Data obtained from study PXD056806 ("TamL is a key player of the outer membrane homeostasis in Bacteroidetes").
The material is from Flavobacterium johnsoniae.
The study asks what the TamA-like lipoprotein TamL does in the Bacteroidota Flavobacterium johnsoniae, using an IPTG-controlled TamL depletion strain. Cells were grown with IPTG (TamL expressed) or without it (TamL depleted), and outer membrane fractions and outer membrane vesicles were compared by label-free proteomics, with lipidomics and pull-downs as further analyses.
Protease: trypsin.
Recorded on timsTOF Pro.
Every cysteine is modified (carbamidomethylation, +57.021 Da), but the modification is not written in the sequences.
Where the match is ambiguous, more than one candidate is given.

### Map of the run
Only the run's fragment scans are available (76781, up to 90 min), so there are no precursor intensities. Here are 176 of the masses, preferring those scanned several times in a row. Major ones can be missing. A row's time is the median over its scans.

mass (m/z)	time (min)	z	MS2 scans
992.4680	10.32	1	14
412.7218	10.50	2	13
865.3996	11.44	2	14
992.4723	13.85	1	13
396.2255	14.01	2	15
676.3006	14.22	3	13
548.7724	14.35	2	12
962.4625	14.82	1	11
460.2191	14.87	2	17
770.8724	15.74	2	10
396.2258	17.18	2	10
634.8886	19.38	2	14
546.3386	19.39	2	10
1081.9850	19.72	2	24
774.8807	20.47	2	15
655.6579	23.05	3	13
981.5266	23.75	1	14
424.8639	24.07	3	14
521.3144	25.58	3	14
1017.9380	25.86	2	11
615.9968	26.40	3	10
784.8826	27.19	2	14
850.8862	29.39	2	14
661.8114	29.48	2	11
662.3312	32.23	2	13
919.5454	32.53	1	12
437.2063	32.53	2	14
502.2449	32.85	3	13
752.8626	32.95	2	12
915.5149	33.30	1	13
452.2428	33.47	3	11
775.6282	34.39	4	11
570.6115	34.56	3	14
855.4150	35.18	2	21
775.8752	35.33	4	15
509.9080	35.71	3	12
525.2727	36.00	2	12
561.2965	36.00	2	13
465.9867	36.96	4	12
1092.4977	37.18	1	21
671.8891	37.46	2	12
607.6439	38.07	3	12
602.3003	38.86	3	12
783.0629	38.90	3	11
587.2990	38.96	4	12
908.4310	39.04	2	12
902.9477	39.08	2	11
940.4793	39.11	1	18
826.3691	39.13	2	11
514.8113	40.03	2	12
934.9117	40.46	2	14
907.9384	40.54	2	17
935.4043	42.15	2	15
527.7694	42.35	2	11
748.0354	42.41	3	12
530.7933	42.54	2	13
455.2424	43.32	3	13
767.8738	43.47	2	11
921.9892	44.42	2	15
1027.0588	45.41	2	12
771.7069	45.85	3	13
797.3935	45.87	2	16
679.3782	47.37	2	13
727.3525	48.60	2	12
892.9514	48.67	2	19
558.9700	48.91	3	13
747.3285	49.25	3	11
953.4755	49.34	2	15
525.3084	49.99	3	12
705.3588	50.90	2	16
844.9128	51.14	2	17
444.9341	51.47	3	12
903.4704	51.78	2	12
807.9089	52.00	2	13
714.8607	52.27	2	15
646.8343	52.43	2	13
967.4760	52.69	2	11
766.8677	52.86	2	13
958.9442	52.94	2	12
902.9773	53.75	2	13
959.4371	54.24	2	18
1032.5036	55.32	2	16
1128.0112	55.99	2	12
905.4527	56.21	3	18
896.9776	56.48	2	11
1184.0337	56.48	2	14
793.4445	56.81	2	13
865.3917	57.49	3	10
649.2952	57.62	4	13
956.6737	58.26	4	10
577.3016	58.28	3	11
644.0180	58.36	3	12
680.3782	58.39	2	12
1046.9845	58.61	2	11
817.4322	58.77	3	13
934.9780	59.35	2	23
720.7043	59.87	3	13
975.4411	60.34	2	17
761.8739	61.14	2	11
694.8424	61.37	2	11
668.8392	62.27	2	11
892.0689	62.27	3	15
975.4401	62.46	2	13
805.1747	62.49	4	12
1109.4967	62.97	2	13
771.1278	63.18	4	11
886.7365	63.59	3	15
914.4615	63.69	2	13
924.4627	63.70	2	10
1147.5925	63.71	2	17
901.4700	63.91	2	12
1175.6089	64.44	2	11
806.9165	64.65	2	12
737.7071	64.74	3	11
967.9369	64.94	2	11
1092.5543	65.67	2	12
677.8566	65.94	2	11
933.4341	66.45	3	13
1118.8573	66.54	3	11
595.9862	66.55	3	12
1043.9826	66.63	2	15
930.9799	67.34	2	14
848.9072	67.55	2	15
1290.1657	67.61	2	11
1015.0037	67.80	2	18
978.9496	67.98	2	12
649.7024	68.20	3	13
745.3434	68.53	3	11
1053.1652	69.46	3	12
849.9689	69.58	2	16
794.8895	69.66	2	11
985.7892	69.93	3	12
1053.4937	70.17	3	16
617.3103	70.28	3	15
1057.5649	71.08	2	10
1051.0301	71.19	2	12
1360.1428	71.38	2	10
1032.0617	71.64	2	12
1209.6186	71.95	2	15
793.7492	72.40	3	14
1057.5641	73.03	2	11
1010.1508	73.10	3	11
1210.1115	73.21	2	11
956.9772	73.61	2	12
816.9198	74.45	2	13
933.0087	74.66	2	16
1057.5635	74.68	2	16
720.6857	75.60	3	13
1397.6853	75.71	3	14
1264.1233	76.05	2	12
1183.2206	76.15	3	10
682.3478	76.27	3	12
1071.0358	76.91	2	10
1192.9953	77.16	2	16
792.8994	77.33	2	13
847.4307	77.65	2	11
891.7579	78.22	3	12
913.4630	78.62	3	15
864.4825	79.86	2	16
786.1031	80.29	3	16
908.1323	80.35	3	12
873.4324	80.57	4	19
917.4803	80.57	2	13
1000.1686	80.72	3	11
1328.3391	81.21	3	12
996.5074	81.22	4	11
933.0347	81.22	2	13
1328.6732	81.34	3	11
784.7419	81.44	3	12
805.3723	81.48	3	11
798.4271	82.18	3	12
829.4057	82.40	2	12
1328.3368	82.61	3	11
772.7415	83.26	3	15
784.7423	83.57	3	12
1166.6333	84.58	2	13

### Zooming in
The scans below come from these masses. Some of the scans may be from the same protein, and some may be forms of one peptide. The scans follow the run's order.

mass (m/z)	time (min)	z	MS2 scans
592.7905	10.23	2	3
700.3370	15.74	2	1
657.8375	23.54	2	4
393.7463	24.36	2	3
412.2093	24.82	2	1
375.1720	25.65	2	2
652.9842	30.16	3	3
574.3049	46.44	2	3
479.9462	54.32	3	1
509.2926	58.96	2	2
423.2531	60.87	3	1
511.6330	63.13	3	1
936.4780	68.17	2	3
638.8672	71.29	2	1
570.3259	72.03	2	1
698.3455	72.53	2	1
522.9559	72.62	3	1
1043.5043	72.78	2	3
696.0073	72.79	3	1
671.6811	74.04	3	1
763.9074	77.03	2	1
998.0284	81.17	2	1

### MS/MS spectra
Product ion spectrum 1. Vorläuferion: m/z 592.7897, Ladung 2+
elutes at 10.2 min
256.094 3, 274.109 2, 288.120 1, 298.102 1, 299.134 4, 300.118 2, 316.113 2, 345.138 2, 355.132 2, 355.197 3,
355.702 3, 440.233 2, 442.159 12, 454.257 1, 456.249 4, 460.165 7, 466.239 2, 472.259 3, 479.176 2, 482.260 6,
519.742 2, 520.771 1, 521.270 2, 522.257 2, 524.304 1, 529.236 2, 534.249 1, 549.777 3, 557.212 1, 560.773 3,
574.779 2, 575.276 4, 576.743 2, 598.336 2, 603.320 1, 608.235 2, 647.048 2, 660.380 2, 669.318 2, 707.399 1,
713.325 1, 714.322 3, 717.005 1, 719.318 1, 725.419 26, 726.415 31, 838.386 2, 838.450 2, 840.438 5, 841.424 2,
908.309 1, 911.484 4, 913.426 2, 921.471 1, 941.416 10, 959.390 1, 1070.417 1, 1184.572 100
ID: GSEADPRPMPK [99%]
Fragment ions: 1184.572 = p | 725.419 = y6 | 442.159 = b5-H2O | 941.416 = b9 | 460.165 = b5 | 482.260 = int PRPM | 840.438 = y7 | 456.249 = y8^2+ | 911.484 = y8 | 256.094 = b3-H2O | 472.259 = y4 | 316.113 = int EAD | 913.426 = a9 | 519.742 = b10^2+ | 274.109 = b3 | 345.138 = b4 | 520.771 = y9^2+ | 557.212 = b6 | 713.325 = b7 | 298.102 = int EAD-H2O | 288.120 = int SEA

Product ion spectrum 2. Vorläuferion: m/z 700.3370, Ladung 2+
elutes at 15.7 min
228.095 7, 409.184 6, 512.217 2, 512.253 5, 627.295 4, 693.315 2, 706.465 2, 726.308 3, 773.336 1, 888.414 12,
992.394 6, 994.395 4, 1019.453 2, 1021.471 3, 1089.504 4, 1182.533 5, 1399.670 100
ID: RGDIGNTSSMYAK [90%]
Fragment ions: 1399.670 = p | 888.414 = b9 | 512.253 = y4 | 1182.533 = b11 | 1019.453 = b10

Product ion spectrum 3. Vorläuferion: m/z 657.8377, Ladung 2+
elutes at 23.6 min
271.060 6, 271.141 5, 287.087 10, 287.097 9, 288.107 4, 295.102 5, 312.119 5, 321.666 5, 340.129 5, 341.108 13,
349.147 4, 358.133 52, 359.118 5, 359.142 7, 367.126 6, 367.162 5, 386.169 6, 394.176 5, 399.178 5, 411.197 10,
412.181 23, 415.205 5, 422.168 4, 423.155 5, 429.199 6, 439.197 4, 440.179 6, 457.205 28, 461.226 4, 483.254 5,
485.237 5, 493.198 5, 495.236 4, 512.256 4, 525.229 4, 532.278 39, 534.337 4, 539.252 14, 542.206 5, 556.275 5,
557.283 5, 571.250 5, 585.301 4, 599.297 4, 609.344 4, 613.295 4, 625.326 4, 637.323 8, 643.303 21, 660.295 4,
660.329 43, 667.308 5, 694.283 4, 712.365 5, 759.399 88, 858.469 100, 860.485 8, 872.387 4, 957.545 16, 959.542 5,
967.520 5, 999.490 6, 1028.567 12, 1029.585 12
ID: NGDAVVVQAENAK [99%]
Fragment ions: 858.469 = y8 | 759.399 = y7 | 358.133 = b4 | 660.329 = y6 | 532.278 = y5 | 457.205 = b5 | 643.303 = y6-NH3 | 957.545 = y9 | 539.252 = b6-NH3 | 341.108 = b4-NH3 | 1028.567 = y10 | 287.097 = b3 | 637.323 = b7-H2O | 440.179 = b5-NH3 | 386.169 = int AENA | 321.666 = y6-H2O^2+ | 340.129 = b4-H2O | 556.275 = b6 | 439.197 = b5-H2O

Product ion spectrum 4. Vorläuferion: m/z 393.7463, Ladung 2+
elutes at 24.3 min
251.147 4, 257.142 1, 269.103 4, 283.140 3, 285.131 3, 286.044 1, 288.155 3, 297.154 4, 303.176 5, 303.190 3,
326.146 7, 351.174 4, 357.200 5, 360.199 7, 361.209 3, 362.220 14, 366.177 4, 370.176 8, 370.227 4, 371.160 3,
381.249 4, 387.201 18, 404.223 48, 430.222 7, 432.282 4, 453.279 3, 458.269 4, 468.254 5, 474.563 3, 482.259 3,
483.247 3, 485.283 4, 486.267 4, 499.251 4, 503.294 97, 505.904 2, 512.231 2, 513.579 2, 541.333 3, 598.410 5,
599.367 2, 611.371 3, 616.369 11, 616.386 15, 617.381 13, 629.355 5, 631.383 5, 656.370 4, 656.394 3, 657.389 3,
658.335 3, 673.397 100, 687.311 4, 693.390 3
ID: LGIVTQR [99%]
Fragment ions: 673.397 = y6 | 503.294 = y4 | 404.223 = y3 | 387.201 = y3-NH3 | 303.176 = y2 | 486.267 = y4-NH3 | 485.283 = y4-H2O | 656.370 = y6-NH3

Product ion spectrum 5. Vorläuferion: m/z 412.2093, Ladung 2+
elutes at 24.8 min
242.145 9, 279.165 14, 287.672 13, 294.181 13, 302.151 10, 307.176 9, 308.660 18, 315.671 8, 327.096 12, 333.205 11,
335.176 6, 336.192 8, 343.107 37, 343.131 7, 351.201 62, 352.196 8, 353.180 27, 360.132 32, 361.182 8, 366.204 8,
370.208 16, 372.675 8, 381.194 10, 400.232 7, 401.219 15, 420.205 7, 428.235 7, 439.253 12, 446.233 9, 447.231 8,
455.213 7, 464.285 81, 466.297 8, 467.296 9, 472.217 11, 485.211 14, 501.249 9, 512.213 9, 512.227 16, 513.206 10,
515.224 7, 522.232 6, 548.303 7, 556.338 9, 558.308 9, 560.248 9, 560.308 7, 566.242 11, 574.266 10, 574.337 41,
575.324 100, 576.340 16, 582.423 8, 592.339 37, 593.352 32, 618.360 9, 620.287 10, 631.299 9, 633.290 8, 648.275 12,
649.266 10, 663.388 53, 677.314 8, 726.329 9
ID: CAQLGFK [99%]
Fragment ions: 575.324 = y5-NH3 | 464.285 = y4 | 351.201 = y3 | 663.388 = y6 | 592.339 = y5 | 343.107 = b3-NH3 | 360.132 = b3 | 370.208 = int AQLG | 512.227 = b5-H2O | 294.181 = y2 | 513.206 = b5-NH3 | 677.314 = b6 | 455.213 = b4-H2O

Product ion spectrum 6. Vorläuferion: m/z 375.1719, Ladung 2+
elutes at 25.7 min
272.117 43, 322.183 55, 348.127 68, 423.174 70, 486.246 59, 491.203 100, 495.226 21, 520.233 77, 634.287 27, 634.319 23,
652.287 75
ID: AASDETR [35%]
Fragment ions: 520.233 = y4

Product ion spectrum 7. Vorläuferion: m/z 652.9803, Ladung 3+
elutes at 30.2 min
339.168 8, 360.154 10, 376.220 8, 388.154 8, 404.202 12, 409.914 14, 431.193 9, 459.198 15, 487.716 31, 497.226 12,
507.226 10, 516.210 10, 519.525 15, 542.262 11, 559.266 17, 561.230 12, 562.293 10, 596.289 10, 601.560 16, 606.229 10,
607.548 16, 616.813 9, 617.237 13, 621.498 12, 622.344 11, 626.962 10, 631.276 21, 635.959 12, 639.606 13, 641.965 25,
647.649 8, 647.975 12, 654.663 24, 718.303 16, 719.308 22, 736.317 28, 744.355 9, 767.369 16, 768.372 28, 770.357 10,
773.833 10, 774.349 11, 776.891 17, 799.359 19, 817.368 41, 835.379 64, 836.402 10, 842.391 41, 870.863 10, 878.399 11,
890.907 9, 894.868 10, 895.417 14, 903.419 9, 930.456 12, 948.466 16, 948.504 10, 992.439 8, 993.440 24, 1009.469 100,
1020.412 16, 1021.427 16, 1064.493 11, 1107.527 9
ID: EFEKDSVINQNNYTQK [90%]
Fragment ions: 1009.469 = y8 | 835.379 = b7 | 817.368 = b7-H2O | 736.317 = b6 | 631.276 = b5-H2O | 767.369 = y6 | 948.466 = b8 | 718.303 = b6-H2O | 895.417 = y7 | 930.456 = b8-H2O | 878.399 = y7-NH3 | 360.154 = b6-NH3^2+ | 388.154 = b3-H2O | 376.220 = y3 | 992.439 = y8-NH3

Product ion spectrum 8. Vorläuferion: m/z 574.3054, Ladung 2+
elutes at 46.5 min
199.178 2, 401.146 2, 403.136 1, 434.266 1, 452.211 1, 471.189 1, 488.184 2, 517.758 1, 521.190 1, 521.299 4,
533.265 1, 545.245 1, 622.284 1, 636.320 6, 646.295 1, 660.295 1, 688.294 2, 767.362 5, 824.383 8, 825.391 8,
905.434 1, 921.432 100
ID: IIPGMDSSLSK [99%]
Fragment ions: 921.432 = y9 | 824.383 = y8 | 636.320 = y6 | 767.362 = y7 | 521.299 = y5 | 401.146 = int PGMD | 199.178 = a2 | 488.184 = int PGMDS | 517.758 = y10^2+ | 434.266 = y4 | 452.211 = y9-H2O^2+

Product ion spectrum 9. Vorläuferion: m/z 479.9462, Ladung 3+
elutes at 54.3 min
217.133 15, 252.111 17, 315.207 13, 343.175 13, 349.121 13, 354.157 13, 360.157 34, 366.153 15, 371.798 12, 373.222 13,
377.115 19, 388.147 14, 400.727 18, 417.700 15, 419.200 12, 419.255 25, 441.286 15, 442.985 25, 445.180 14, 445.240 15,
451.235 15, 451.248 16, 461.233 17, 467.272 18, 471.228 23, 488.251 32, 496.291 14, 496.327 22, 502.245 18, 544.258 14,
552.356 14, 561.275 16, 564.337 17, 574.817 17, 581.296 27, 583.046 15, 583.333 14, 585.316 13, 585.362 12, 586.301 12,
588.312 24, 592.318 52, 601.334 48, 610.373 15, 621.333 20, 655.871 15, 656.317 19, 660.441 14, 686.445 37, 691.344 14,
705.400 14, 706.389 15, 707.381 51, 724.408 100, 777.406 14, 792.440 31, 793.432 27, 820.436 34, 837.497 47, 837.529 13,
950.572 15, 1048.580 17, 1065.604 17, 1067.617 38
ID: KMIDILNNHIVK [99%]
Fragment ions: 724.408 = y6 | 707.381 = y6-NH3 | 601.334 = b5 | 837.497 = y7 | 360.157 = int MID | 488.251 = b4 | 419.255 = y7^2+ | 588.312 = b10-NH3^2+ | 471.228 = b4-NH3 | 496.327 = y4 | 467.272 = y8-NH3^2+ | 1065.604 = y9 | 1048.580 = y9-NH3 | 610.373 = y5 | 950.572 = y8 | 366.153 = int NNH | 583.333 = b5-H2O | 373.222 = b3

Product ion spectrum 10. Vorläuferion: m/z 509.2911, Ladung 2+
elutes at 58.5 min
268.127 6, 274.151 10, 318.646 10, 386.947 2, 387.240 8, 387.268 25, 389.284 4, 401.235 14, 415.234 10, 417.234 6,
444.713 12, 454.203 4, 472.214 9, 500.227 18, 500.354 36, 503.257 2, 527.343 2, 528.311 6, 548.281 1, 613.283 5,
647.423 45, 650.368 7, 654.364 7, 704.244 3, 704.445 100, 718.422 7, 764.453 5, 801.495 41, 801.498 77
ID: ESPGFIIVR [99%]
Fragment ions: 704.445 = y6 | 801.498 = y7 | 647.423 = y5 | 500.354 = y4 | 387.268 = y3 | 415.234 = int PGFI

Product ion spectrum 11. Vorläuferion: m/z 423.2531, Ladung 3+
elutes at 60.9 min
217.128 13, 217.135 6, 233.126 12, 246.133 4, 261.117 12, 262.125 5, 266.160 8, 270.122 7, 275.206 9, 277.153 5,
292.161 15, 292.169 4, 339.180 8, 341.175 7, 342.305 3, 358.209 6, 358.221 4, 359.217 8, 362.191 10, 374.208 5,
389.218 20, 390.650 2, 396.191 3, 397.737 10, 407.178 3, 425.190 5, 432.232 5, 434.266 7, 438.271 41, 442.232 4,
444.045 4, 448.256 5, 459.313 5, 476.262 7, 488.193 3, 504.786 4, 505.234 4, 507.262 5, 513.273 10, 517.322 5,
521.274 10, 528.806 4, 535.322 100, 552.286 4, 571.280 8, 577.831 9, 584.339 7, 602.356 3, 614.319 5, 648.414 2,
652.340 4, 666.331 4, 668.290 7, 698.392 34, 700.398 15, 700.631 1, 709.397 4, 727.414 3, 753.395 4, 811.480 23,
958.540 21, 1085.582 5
ID: IVPFIYPYKK [99%]
Fragment ions: 535.322 = y4 | 438.271 = y3 | 698.392 = y5 | 811.480 = y6 | 958.540 = y7 | 389.218 = int PYK | 521.274 = int PFIY | 577.831 = y9^2+ | 275.206 = y2 | 277.153 = int IY | 374.208 = int IYP | 552.286 = int YPYK

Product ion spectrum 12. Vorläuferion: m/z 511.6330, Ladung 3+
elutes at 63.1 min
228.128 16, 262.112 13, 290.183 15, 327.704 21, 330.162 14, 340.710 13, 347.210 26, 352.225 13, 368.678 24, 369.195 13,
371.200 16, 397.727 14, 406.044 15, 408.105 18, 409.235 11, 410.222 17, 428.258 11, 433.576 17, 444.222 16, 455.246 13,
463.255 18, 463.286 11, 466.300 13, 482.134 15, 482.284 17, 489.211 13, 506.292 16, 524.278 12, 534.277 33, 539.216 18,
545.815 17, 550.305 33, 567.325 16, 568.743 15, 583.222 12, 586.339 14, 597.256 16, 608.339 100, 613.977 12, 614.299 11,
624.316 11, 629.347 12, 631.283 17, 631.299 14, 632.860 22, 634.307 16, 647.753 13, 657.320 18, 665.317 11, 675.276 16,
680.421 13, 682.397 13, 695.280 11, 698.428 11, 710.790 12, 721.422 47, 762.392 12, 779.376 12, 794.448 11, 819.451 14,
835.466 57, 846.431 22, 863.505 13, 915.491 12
ID: QKIQSLNLGGFISK [60%]
Fragment ions: 608.339 = y6 | 835.466 = y8 | 721.422 = y7 | 567.325 = b5-H2O | 397.727 = b7-H2O^2+ | 340.710 = b6-H2O^2+ | 698.428 = b6 | 409.235 = y8-H2O^2+ | 794.448 = b7-H2O

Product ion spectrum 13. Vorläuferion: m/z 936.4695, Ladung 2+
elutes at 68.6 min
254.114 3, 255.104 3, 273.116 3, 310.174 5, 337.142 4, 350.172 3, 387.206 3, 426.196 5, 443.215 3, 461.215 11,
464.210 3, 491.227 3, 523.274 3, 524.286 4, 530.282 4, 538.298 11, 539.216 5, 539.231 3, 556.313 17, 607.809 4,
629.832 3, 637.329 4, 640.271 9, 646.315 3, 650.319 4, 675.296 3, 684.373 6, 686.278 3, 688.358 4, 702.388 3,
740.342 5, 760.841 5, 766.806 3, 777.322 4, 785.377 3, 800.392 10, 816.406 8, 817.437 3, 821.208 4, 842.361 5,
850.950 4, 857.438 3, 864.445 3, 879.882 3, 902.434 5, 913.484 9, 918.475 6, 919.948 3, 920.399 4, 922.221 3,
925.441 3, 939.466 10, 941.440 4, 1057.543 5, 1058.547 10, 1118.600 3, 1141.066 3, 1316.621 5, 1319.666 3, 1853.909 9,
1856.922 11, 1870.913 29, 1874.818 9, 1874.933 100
ID: GSQIGLQMSGIYNNVYK [99%]
Fragment ions: 556.313 = b6 | 538.298 = b6-H2O | 800.392 = y6 | 913.484 = y7 | 684.373 = b7 | 310.174 = y2 | 902.434 = b9 | 1316.621 = y11 | 426.196 = b5-NH3 | 1057.543 = y9 | 941.440 = b10-H2O | 637.329 = y5 | 491.227 = int YNNV | 273.116 = b3 | 255.104 = b3-H2O | 864.445 = y15^2+

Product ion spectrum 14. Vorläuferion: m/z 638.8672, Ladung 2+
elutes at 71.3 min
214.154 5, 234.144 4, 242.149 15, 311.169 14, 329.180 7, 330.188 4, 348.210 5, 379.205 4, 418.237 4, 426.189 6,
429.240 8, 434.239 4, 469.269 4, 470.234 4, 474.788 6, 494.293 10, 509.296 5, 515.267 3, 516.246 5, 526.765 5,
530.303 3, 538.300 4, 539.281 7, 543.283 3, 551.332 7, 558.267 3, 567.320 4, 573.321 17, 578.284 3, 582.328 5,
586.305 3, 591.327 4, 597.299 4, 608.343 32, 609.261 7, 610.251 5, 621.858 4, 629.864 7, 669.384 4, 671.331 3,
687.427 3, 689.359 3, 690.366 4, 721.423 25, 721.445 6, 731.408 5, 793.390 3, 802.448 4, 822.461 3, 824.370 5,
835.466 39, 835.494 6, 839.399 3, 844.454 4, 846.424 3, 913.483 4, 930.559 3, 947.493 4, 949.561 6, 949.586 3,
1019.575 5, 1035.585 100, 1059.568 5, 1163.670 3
ID: IQSLNLGGFISK [99%]
Fragment ions: 1035.585 = y10 | 835.466 = y8 | 608.343 = y6 | 721.423 = y7 | 573.321 = y11-H2O^2+ | 242.149 = b2 | 311.169 = b3-H2O | 494.293 = y4 | 329.180 = b3 | 539.281 = b5-NH3 | 629.864 = p-H2O^2+ | 474.788 = y9^2+ | 509.296 = y10-H2O^2+ | 582.328 = y11^2+ | 214.154 = a2 | 538.300 = b5-H2O | 234.144 = y2 | 669.384 = b6 | 913.483 = b9-NH3 | 418.237 = y8^2+ | 930.559 = y9-H2O

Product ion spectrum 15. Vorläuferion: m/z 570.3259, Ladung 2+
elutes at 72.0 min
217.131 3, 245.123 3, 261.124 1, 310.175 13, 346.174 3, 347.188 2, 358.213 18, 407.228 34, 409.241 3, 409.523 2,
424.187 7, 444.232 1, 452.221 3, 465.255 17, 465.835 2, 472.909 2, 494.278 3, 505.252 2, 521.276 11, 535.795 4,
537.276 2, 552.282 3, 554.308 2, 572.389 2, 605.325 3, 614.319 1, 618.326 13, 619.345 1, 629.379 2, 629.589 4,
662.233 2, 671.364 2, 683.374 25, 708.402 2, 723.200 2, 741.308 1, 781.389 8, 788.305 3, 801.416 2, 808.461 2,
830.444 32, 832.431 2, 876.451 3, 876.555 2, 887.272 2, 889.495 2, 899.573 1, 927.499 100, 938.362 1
Compared with scan 11, the neutral mass is about 128.10 Da lighter. Shifted by that mass: scan 11's y3 to 310.175 (y2 here), y4 to 407.228 (y3 here), y6 to 683.374 (y5 here), y7 to 830.444 (y6 here).
ID: IVPFIYPYK [99%]
Fragment ions: 927.499 = y7 | 407.228 = y3 | 830.444 = y6 | 683.374 = y5 | 358.213 = int PFI | 618.326 = int PFIYP | 310.175 = y2 | 521.276 = int PFIY | 781.389 = int PFIYPY | 424.187 = int YPY | 552.282 = y4-H2O | 261.124 = int YP

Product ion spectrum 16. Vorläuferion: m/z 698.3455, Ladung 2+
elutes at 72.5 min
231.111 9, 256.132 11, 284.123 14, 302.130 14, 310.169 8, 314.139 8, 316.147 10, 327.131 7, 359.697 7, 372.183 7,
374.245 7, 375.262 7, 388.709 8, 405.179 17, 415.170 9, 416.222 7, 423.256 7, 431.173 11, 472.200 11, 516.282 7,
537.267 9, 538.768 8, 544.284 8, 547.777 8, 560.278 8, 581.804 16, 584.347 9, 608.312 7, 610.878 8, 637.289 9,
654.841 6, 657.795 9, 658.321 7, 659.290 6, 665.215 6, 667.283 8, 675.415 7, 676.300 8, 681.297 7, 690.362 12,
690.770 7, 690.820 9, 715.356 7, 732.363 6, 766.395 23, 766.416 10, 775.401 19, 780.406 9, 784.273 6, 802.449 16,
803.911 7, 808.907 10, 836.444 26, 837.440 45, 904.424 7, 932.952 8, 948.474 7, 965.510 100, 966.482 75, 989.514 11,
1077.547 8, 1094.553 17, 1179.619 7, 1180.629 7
ID: DSVEPFLAFENK [90%]
Fragment ions: 965.510 = y8 | 1094.553 = y9 | 302.130 = b3 | 284.123 = b3-H2O | 431.173 = b4 | 537.267 = y4 | 538.768 = y9-H2O^2+ | 547.777 = y9^2+ | 1077.547 = y9-NH3 | 948.474 = y8-NH3 | 372.183 = y3-H2O | 608.312 = y5

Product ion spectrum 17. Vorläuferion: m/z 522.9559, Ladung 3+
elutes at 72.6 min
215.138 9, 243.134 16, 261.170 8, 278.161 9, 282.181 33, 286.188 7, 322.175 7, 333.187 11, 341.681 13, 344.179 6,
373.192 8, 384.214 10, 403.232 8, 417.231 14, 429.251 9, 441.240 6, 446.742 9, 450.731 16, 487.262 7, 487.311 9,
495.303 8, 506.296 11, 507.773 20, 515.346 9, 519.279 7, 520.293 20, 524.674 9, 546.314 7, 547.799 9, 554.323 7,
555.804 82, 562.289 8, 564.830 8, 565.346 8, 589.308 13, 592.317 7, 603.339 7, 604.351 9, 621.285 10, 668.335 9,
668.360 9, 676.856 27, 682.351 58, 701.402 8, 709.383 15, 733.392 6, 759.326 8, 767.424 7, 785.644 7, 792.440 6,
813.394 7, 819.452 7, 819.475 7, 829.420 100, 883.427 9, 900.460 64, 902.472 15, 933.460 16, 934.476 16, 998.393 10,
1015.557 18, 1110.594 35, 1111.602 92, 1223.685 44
ID: TLELPLAFYSEKR [99%]
Fragment ions: 829.420 = y6 | 555.804 = y9^2+ | 900.460 = y7 | 682.351 = y5 | 1223.685 = y10 | 1110.594 = y9 | 282.181 = int PLA | 676.856 = y11^2+ | 243.134 = int LE | 450.731 = y7^2+ | 341.681 = y5^2+ | 883.427 = y7-NH3 | 668.360 = y11-NH3^2+ | 215.138 = b2 | 429.251 = int PLAF | 286.188 = y2-NH3 | 519.279 = y4 | 554.323 = b5 | 592.317 = int PLAFY | 603.339 = y10-H2O^2+ | 344.179 = b3 | 733.392 = y12^2+

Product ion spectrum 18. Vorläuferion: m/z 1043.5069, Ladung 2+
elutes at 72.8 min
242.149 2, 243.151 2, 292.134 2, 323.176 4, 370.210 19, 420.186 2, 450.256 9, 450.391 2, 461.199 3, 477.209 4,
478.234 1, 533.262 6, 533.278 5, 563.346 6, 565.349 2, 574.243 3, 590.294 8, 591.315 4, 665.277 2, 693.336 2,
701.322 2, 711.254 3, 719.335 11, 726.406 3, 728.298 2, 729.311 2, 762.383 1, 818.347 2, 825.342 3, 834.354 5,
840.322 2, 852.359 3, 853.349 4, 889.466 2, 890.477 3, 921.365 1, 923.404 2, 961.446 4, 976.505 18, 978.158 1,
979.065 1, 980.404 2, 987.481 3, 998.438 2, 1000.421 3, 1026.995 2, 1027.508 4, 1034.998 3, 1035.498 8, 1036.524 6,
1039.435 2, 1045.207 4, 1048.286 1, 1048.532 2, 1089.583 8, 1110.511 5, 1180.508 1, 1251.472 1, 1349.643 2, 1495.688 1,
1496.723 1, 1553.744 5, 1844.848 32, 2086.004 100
ID: LQQYGEDYLSYYITTTK [99%]
Fragment ions: 2086.004 = p | 1844.848 = y15 | 370.210 = b3 | 976.505 = y8 | 719.335 = b6 | 450.256 = y4 | 590.294 = b5 | 1089.583 = y9 | 1035.498 = p-NH3^2+ iso1 | 563.346 = y5 | 1110.511 = b9 | 834.354 = b7 | 533.278 = b4 | 1553.744 = y13 | 477.209 = int QQYG | 1034.998 = p-NH3^2+ | 726.406 = y6 | 890.477 = y7 iso1 | 980.404 = b8-NH3 | 242.149 = b2 | 1349.643 = y11-H2O | 889.466 = y7 | 701.322 = b6-H2O | 420.186 = int QQY | 1180.508 = b10-NH3 | 1496.723 = y12

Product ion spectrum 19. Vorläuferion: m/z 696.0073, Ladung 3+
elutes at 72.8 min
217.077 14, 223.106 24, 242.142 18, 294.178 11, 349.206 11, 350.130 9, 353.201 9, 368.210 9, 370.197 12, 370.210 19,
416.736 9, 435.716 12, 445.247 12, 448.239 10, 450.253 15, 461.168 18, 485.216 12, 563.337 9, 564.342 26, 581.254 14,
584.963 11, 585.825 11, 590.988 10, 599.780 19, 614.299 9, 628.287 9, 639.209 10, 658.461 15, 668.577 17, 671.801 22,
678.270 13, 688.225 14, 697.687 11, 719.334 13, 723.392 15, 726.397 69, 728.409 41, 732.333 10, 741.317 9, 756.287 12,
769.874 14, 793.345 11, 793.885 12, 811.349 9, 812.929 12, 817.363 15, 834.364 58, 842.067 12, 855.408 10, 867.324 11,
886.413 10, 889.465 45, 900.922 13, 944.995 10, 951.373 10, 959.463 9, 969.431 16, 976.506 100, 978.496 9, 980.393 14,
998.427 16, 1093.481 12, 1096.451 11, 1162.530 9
Same neutral mass as scan 18, at another charge and at about the same time. The peaks in common include scan 18's b3, b6, b7, y4, y5, y6, y7 and y8.
ID: LQQYGEDYLSYYITTTK [99%]
Fragment ions: 976.506 = y8 | 726.397 = y6 | 834.364 = b7 | 889.465 = y7 | 370.210 = b3 | 450.253 = y4 | 980.393 = b8-NH3 | 719.334 = b6 | 1093.481 = b9-NH3 | 349.206 = y3 | 959.463 = y8-NH3 | 563.337 = y5

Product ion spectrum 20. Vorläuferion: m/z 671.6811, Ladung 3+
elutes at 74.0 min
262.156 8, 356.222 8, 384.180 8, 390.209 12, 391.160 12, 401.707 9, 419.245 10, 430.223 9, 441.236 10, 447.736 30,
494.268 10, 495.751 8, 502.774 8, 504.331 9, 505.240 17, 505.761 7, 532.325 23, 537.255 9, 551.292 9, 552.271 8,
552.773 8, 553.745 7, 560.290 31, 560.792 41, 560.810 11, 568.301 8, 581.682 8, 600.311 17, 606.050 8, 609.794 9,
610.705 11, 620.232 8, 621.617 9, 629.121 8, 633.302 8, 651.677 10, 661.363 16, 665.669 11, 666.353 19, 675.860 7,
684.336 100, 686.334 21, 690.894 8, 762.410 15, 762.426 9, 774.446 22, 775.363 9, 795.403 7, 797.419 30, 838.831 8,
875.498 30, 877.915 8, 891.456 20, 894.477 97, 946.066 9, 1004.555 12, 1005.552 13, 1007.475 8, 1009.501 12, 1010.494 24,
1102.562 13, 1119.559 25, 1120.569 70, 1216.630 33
ID: IPAHLLETEDPIFEFNK [98%]
Fragment ions: 684.336 = y5 | 894.477 = y7 | 560.792 = b10^2+ iso1 | 1216.630 = b11 | 560.290 = b10^2+ | 447.736 = y7^2+ | 797.419 = y6 | 875.498 = b8 | 1119.559 = b10 | 532.325 = b5 | 774.446 = b7 | 661.363 = int PAHLLE | 1005.552 = b9 iso1 | 1009.501 = y8 | 391.160 = int EFN | 1004.555 = b9 | 390.209 = y6-H2O^2+ | 665.669 = p-H2O^3+ | 419.245 = b4 | 551.292 = b10-H2O^2+ | 504.331 = a5 | 502.774 = b9^2+

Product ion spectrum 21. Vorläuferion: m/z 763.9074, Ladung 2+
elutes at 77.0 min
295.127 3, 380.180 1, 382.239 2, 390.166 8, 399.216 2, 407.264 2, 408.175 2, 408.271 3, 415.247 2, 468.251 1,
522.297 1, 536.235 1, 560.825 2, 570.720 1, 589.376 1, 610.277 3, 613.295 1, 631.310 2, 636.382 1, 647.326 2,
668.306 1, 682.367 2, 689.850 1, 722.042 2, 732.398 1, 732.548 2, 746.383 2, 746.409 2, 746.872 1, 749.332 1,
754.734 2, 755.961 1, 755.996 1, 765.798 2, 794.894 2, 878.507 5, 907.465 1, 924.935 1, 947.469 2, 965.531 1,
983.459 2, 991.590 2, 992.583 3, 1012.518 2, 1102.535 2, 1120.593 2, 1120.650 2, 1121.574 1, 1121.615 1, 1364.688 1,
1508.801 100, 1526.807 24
ID: unidentified

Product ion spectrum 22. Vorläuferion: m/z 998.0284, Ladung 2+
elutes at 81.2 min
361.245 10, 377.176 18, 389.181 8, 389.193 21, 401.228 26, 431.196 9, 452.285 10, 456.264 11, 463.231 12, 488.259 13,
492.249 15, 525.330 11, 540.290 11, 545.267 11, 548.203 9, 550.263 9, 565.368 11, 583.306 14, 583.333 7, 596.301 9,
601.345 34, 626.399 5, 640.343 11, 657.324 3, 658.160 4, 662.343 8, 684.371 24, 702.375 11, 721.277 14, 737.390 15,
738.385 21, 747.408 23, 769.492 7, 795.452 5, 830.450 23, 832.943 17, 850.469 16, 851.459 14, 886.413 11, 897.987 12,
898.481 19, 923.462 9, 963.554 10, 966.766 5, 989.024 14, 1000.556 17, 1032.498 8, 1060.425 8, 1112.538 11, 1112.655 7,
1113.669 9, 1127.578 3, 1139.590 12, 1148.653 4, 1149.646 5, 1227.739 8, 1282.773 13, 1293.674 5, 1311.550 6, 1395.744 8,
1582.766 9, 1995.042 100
ID: SLMGLVTQDSILFNDTIK [99%]
Fragment ions: 1995.042 = p | 601.345 = b6 | 684.371 = b7-H2O | 830.450 = b8 | 747.408 = y13^2+ | 738.385 = y13-H2O^2+ | 850.469 = y7 | 737.390 = y6 | 583.306 = y10^2+ | 989.024 = p-H2O^2+ | 702.375 = b7 | 963.554 = y8 | 361.245 = y3 | 1032.498 = b10 | 389.181 = b4 | 583.333 = b6-H2O | 1293.674 = y11 | 1127.578 = b11-H2O

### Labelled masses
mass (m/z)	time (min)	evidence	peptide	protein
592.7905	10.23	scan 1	GSEADPRPMPK	NADH dehydrogenase subunit G (A0A1M6QB21)
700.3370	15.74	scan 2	RGDIGNTSSMYAK	pyrF
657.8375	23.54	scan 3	NGDAVVVQAENAK	Dihydrolipoyl dehydrogenase (A5FI10)
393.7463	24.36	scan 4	LGIVTQR	mntH
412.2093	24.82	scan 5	CAQLGFK	Dihydrolipoyl dehydrogenase (A5FI10)
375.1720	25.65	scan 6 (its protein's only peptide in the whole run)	AASDETR (only a guess)	rsgA, if the peptide is right (rests on one peptide)
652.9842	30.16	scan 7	EFEKDSVINQNNYTQK	NADH dehydrogenase subunit G (A0A1M6QB21)
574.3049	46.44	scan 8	IIPGMDSSLSK	Dihydrolipoyl dehydrogenase (A5FI10)
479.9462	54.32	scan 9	KMIDILNNHIVK	AAA ATPase (A5FA88)
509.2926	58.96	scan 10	ESPGFIIVR	CarboxypepD_reg-like domain-containing protein (A5FAH9)
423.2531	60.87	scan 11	IVPFIYPYKK	ATP-binding cassette, subfamily B, MsbA (A0A1M5KJ47)
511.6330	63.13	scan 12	QKIQSLNLGGFISK (uncertain)	CarboxypepD_reg-like domain-containing protein (A5FAH9), if the peptide is right
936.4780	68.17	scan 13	GSQIGLQMSGIYNNVYK	CarboxypepD_reg-like domain-containing protein (A5FAH9)
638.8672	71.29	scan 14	IQSLNLGGFISK	CarboxypepD_reg-like domain-containing protein (A5FAH9)
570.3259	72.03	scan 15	IVPFIYPYK	ATP-binding cassette, subfamily B, MsbA (A0A1M5KJ47)
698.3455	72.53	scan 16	DSVEPFLAFENK	pyrF
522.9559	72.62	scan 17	TLELPLAFYSEKR	ATP-binding cassette, subfamily B, MsbA (A0A1M5KJ47)
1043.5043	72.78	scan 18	LQQYGEDYLSYYITTTK	ATP-binding cassette, subfamily B, MsbA (A0A1M5KJ47)
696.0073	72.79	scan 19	LQQYGEDYLSYYITTTK	ATP-binding cassette, subfamily B, MsbA (A0A1M5KJ47)
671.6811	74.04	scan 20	IPAHLLETEDPIFEFNK	pyrF
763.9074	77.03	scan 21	no label	-
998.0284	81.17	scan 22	SLMGLVTQDSILFNDTIK	ATP-binding cassette, subfamily B, MsbA (A0A1M5KJ47)

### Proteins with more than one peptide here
- Scans 1 and 7: 2 peptides of NADH dehydrogenase subunit G (SAMN05444388_101710, A0A1M6QB21). These scans cover residues 57-67 and 291-306 of its 342 residues.
- Scans 2, 16 and 20: 3 peptides of Orotidine 5'-phosphate decarboxylase (pyrF, A5FHG4). These scans cover residues 28-44, 97-109 and 129-140 of its 273 residues.
- Scans 3, 5 and 8: 3 peptides of Dihydrolipoyl dehydrogenase (Fjoh_2133, A5FI10). These scans cover residues 22-28, 209-219 and 244-256 of its 467 residues.
- Scans 10, 13 and 14: 3 peptides of CarboxypepD_reg-like domain-containing protein (Fjoh_4789, A5FAH9). These scans cover residues 96-104, 230-241 and 340-356 of its 587 residues. Scan 12 may belong here too.
- Scans 11, 15, 17, 18, 19 and 22: 5 peptides of ATP-binding cassette, subfamily B, MsbA (SAMN05444388_10396, A0A1M5KJ47). These scans cover residues 7-16, 65-81, 134-146 and 444-461 of its 609 residues.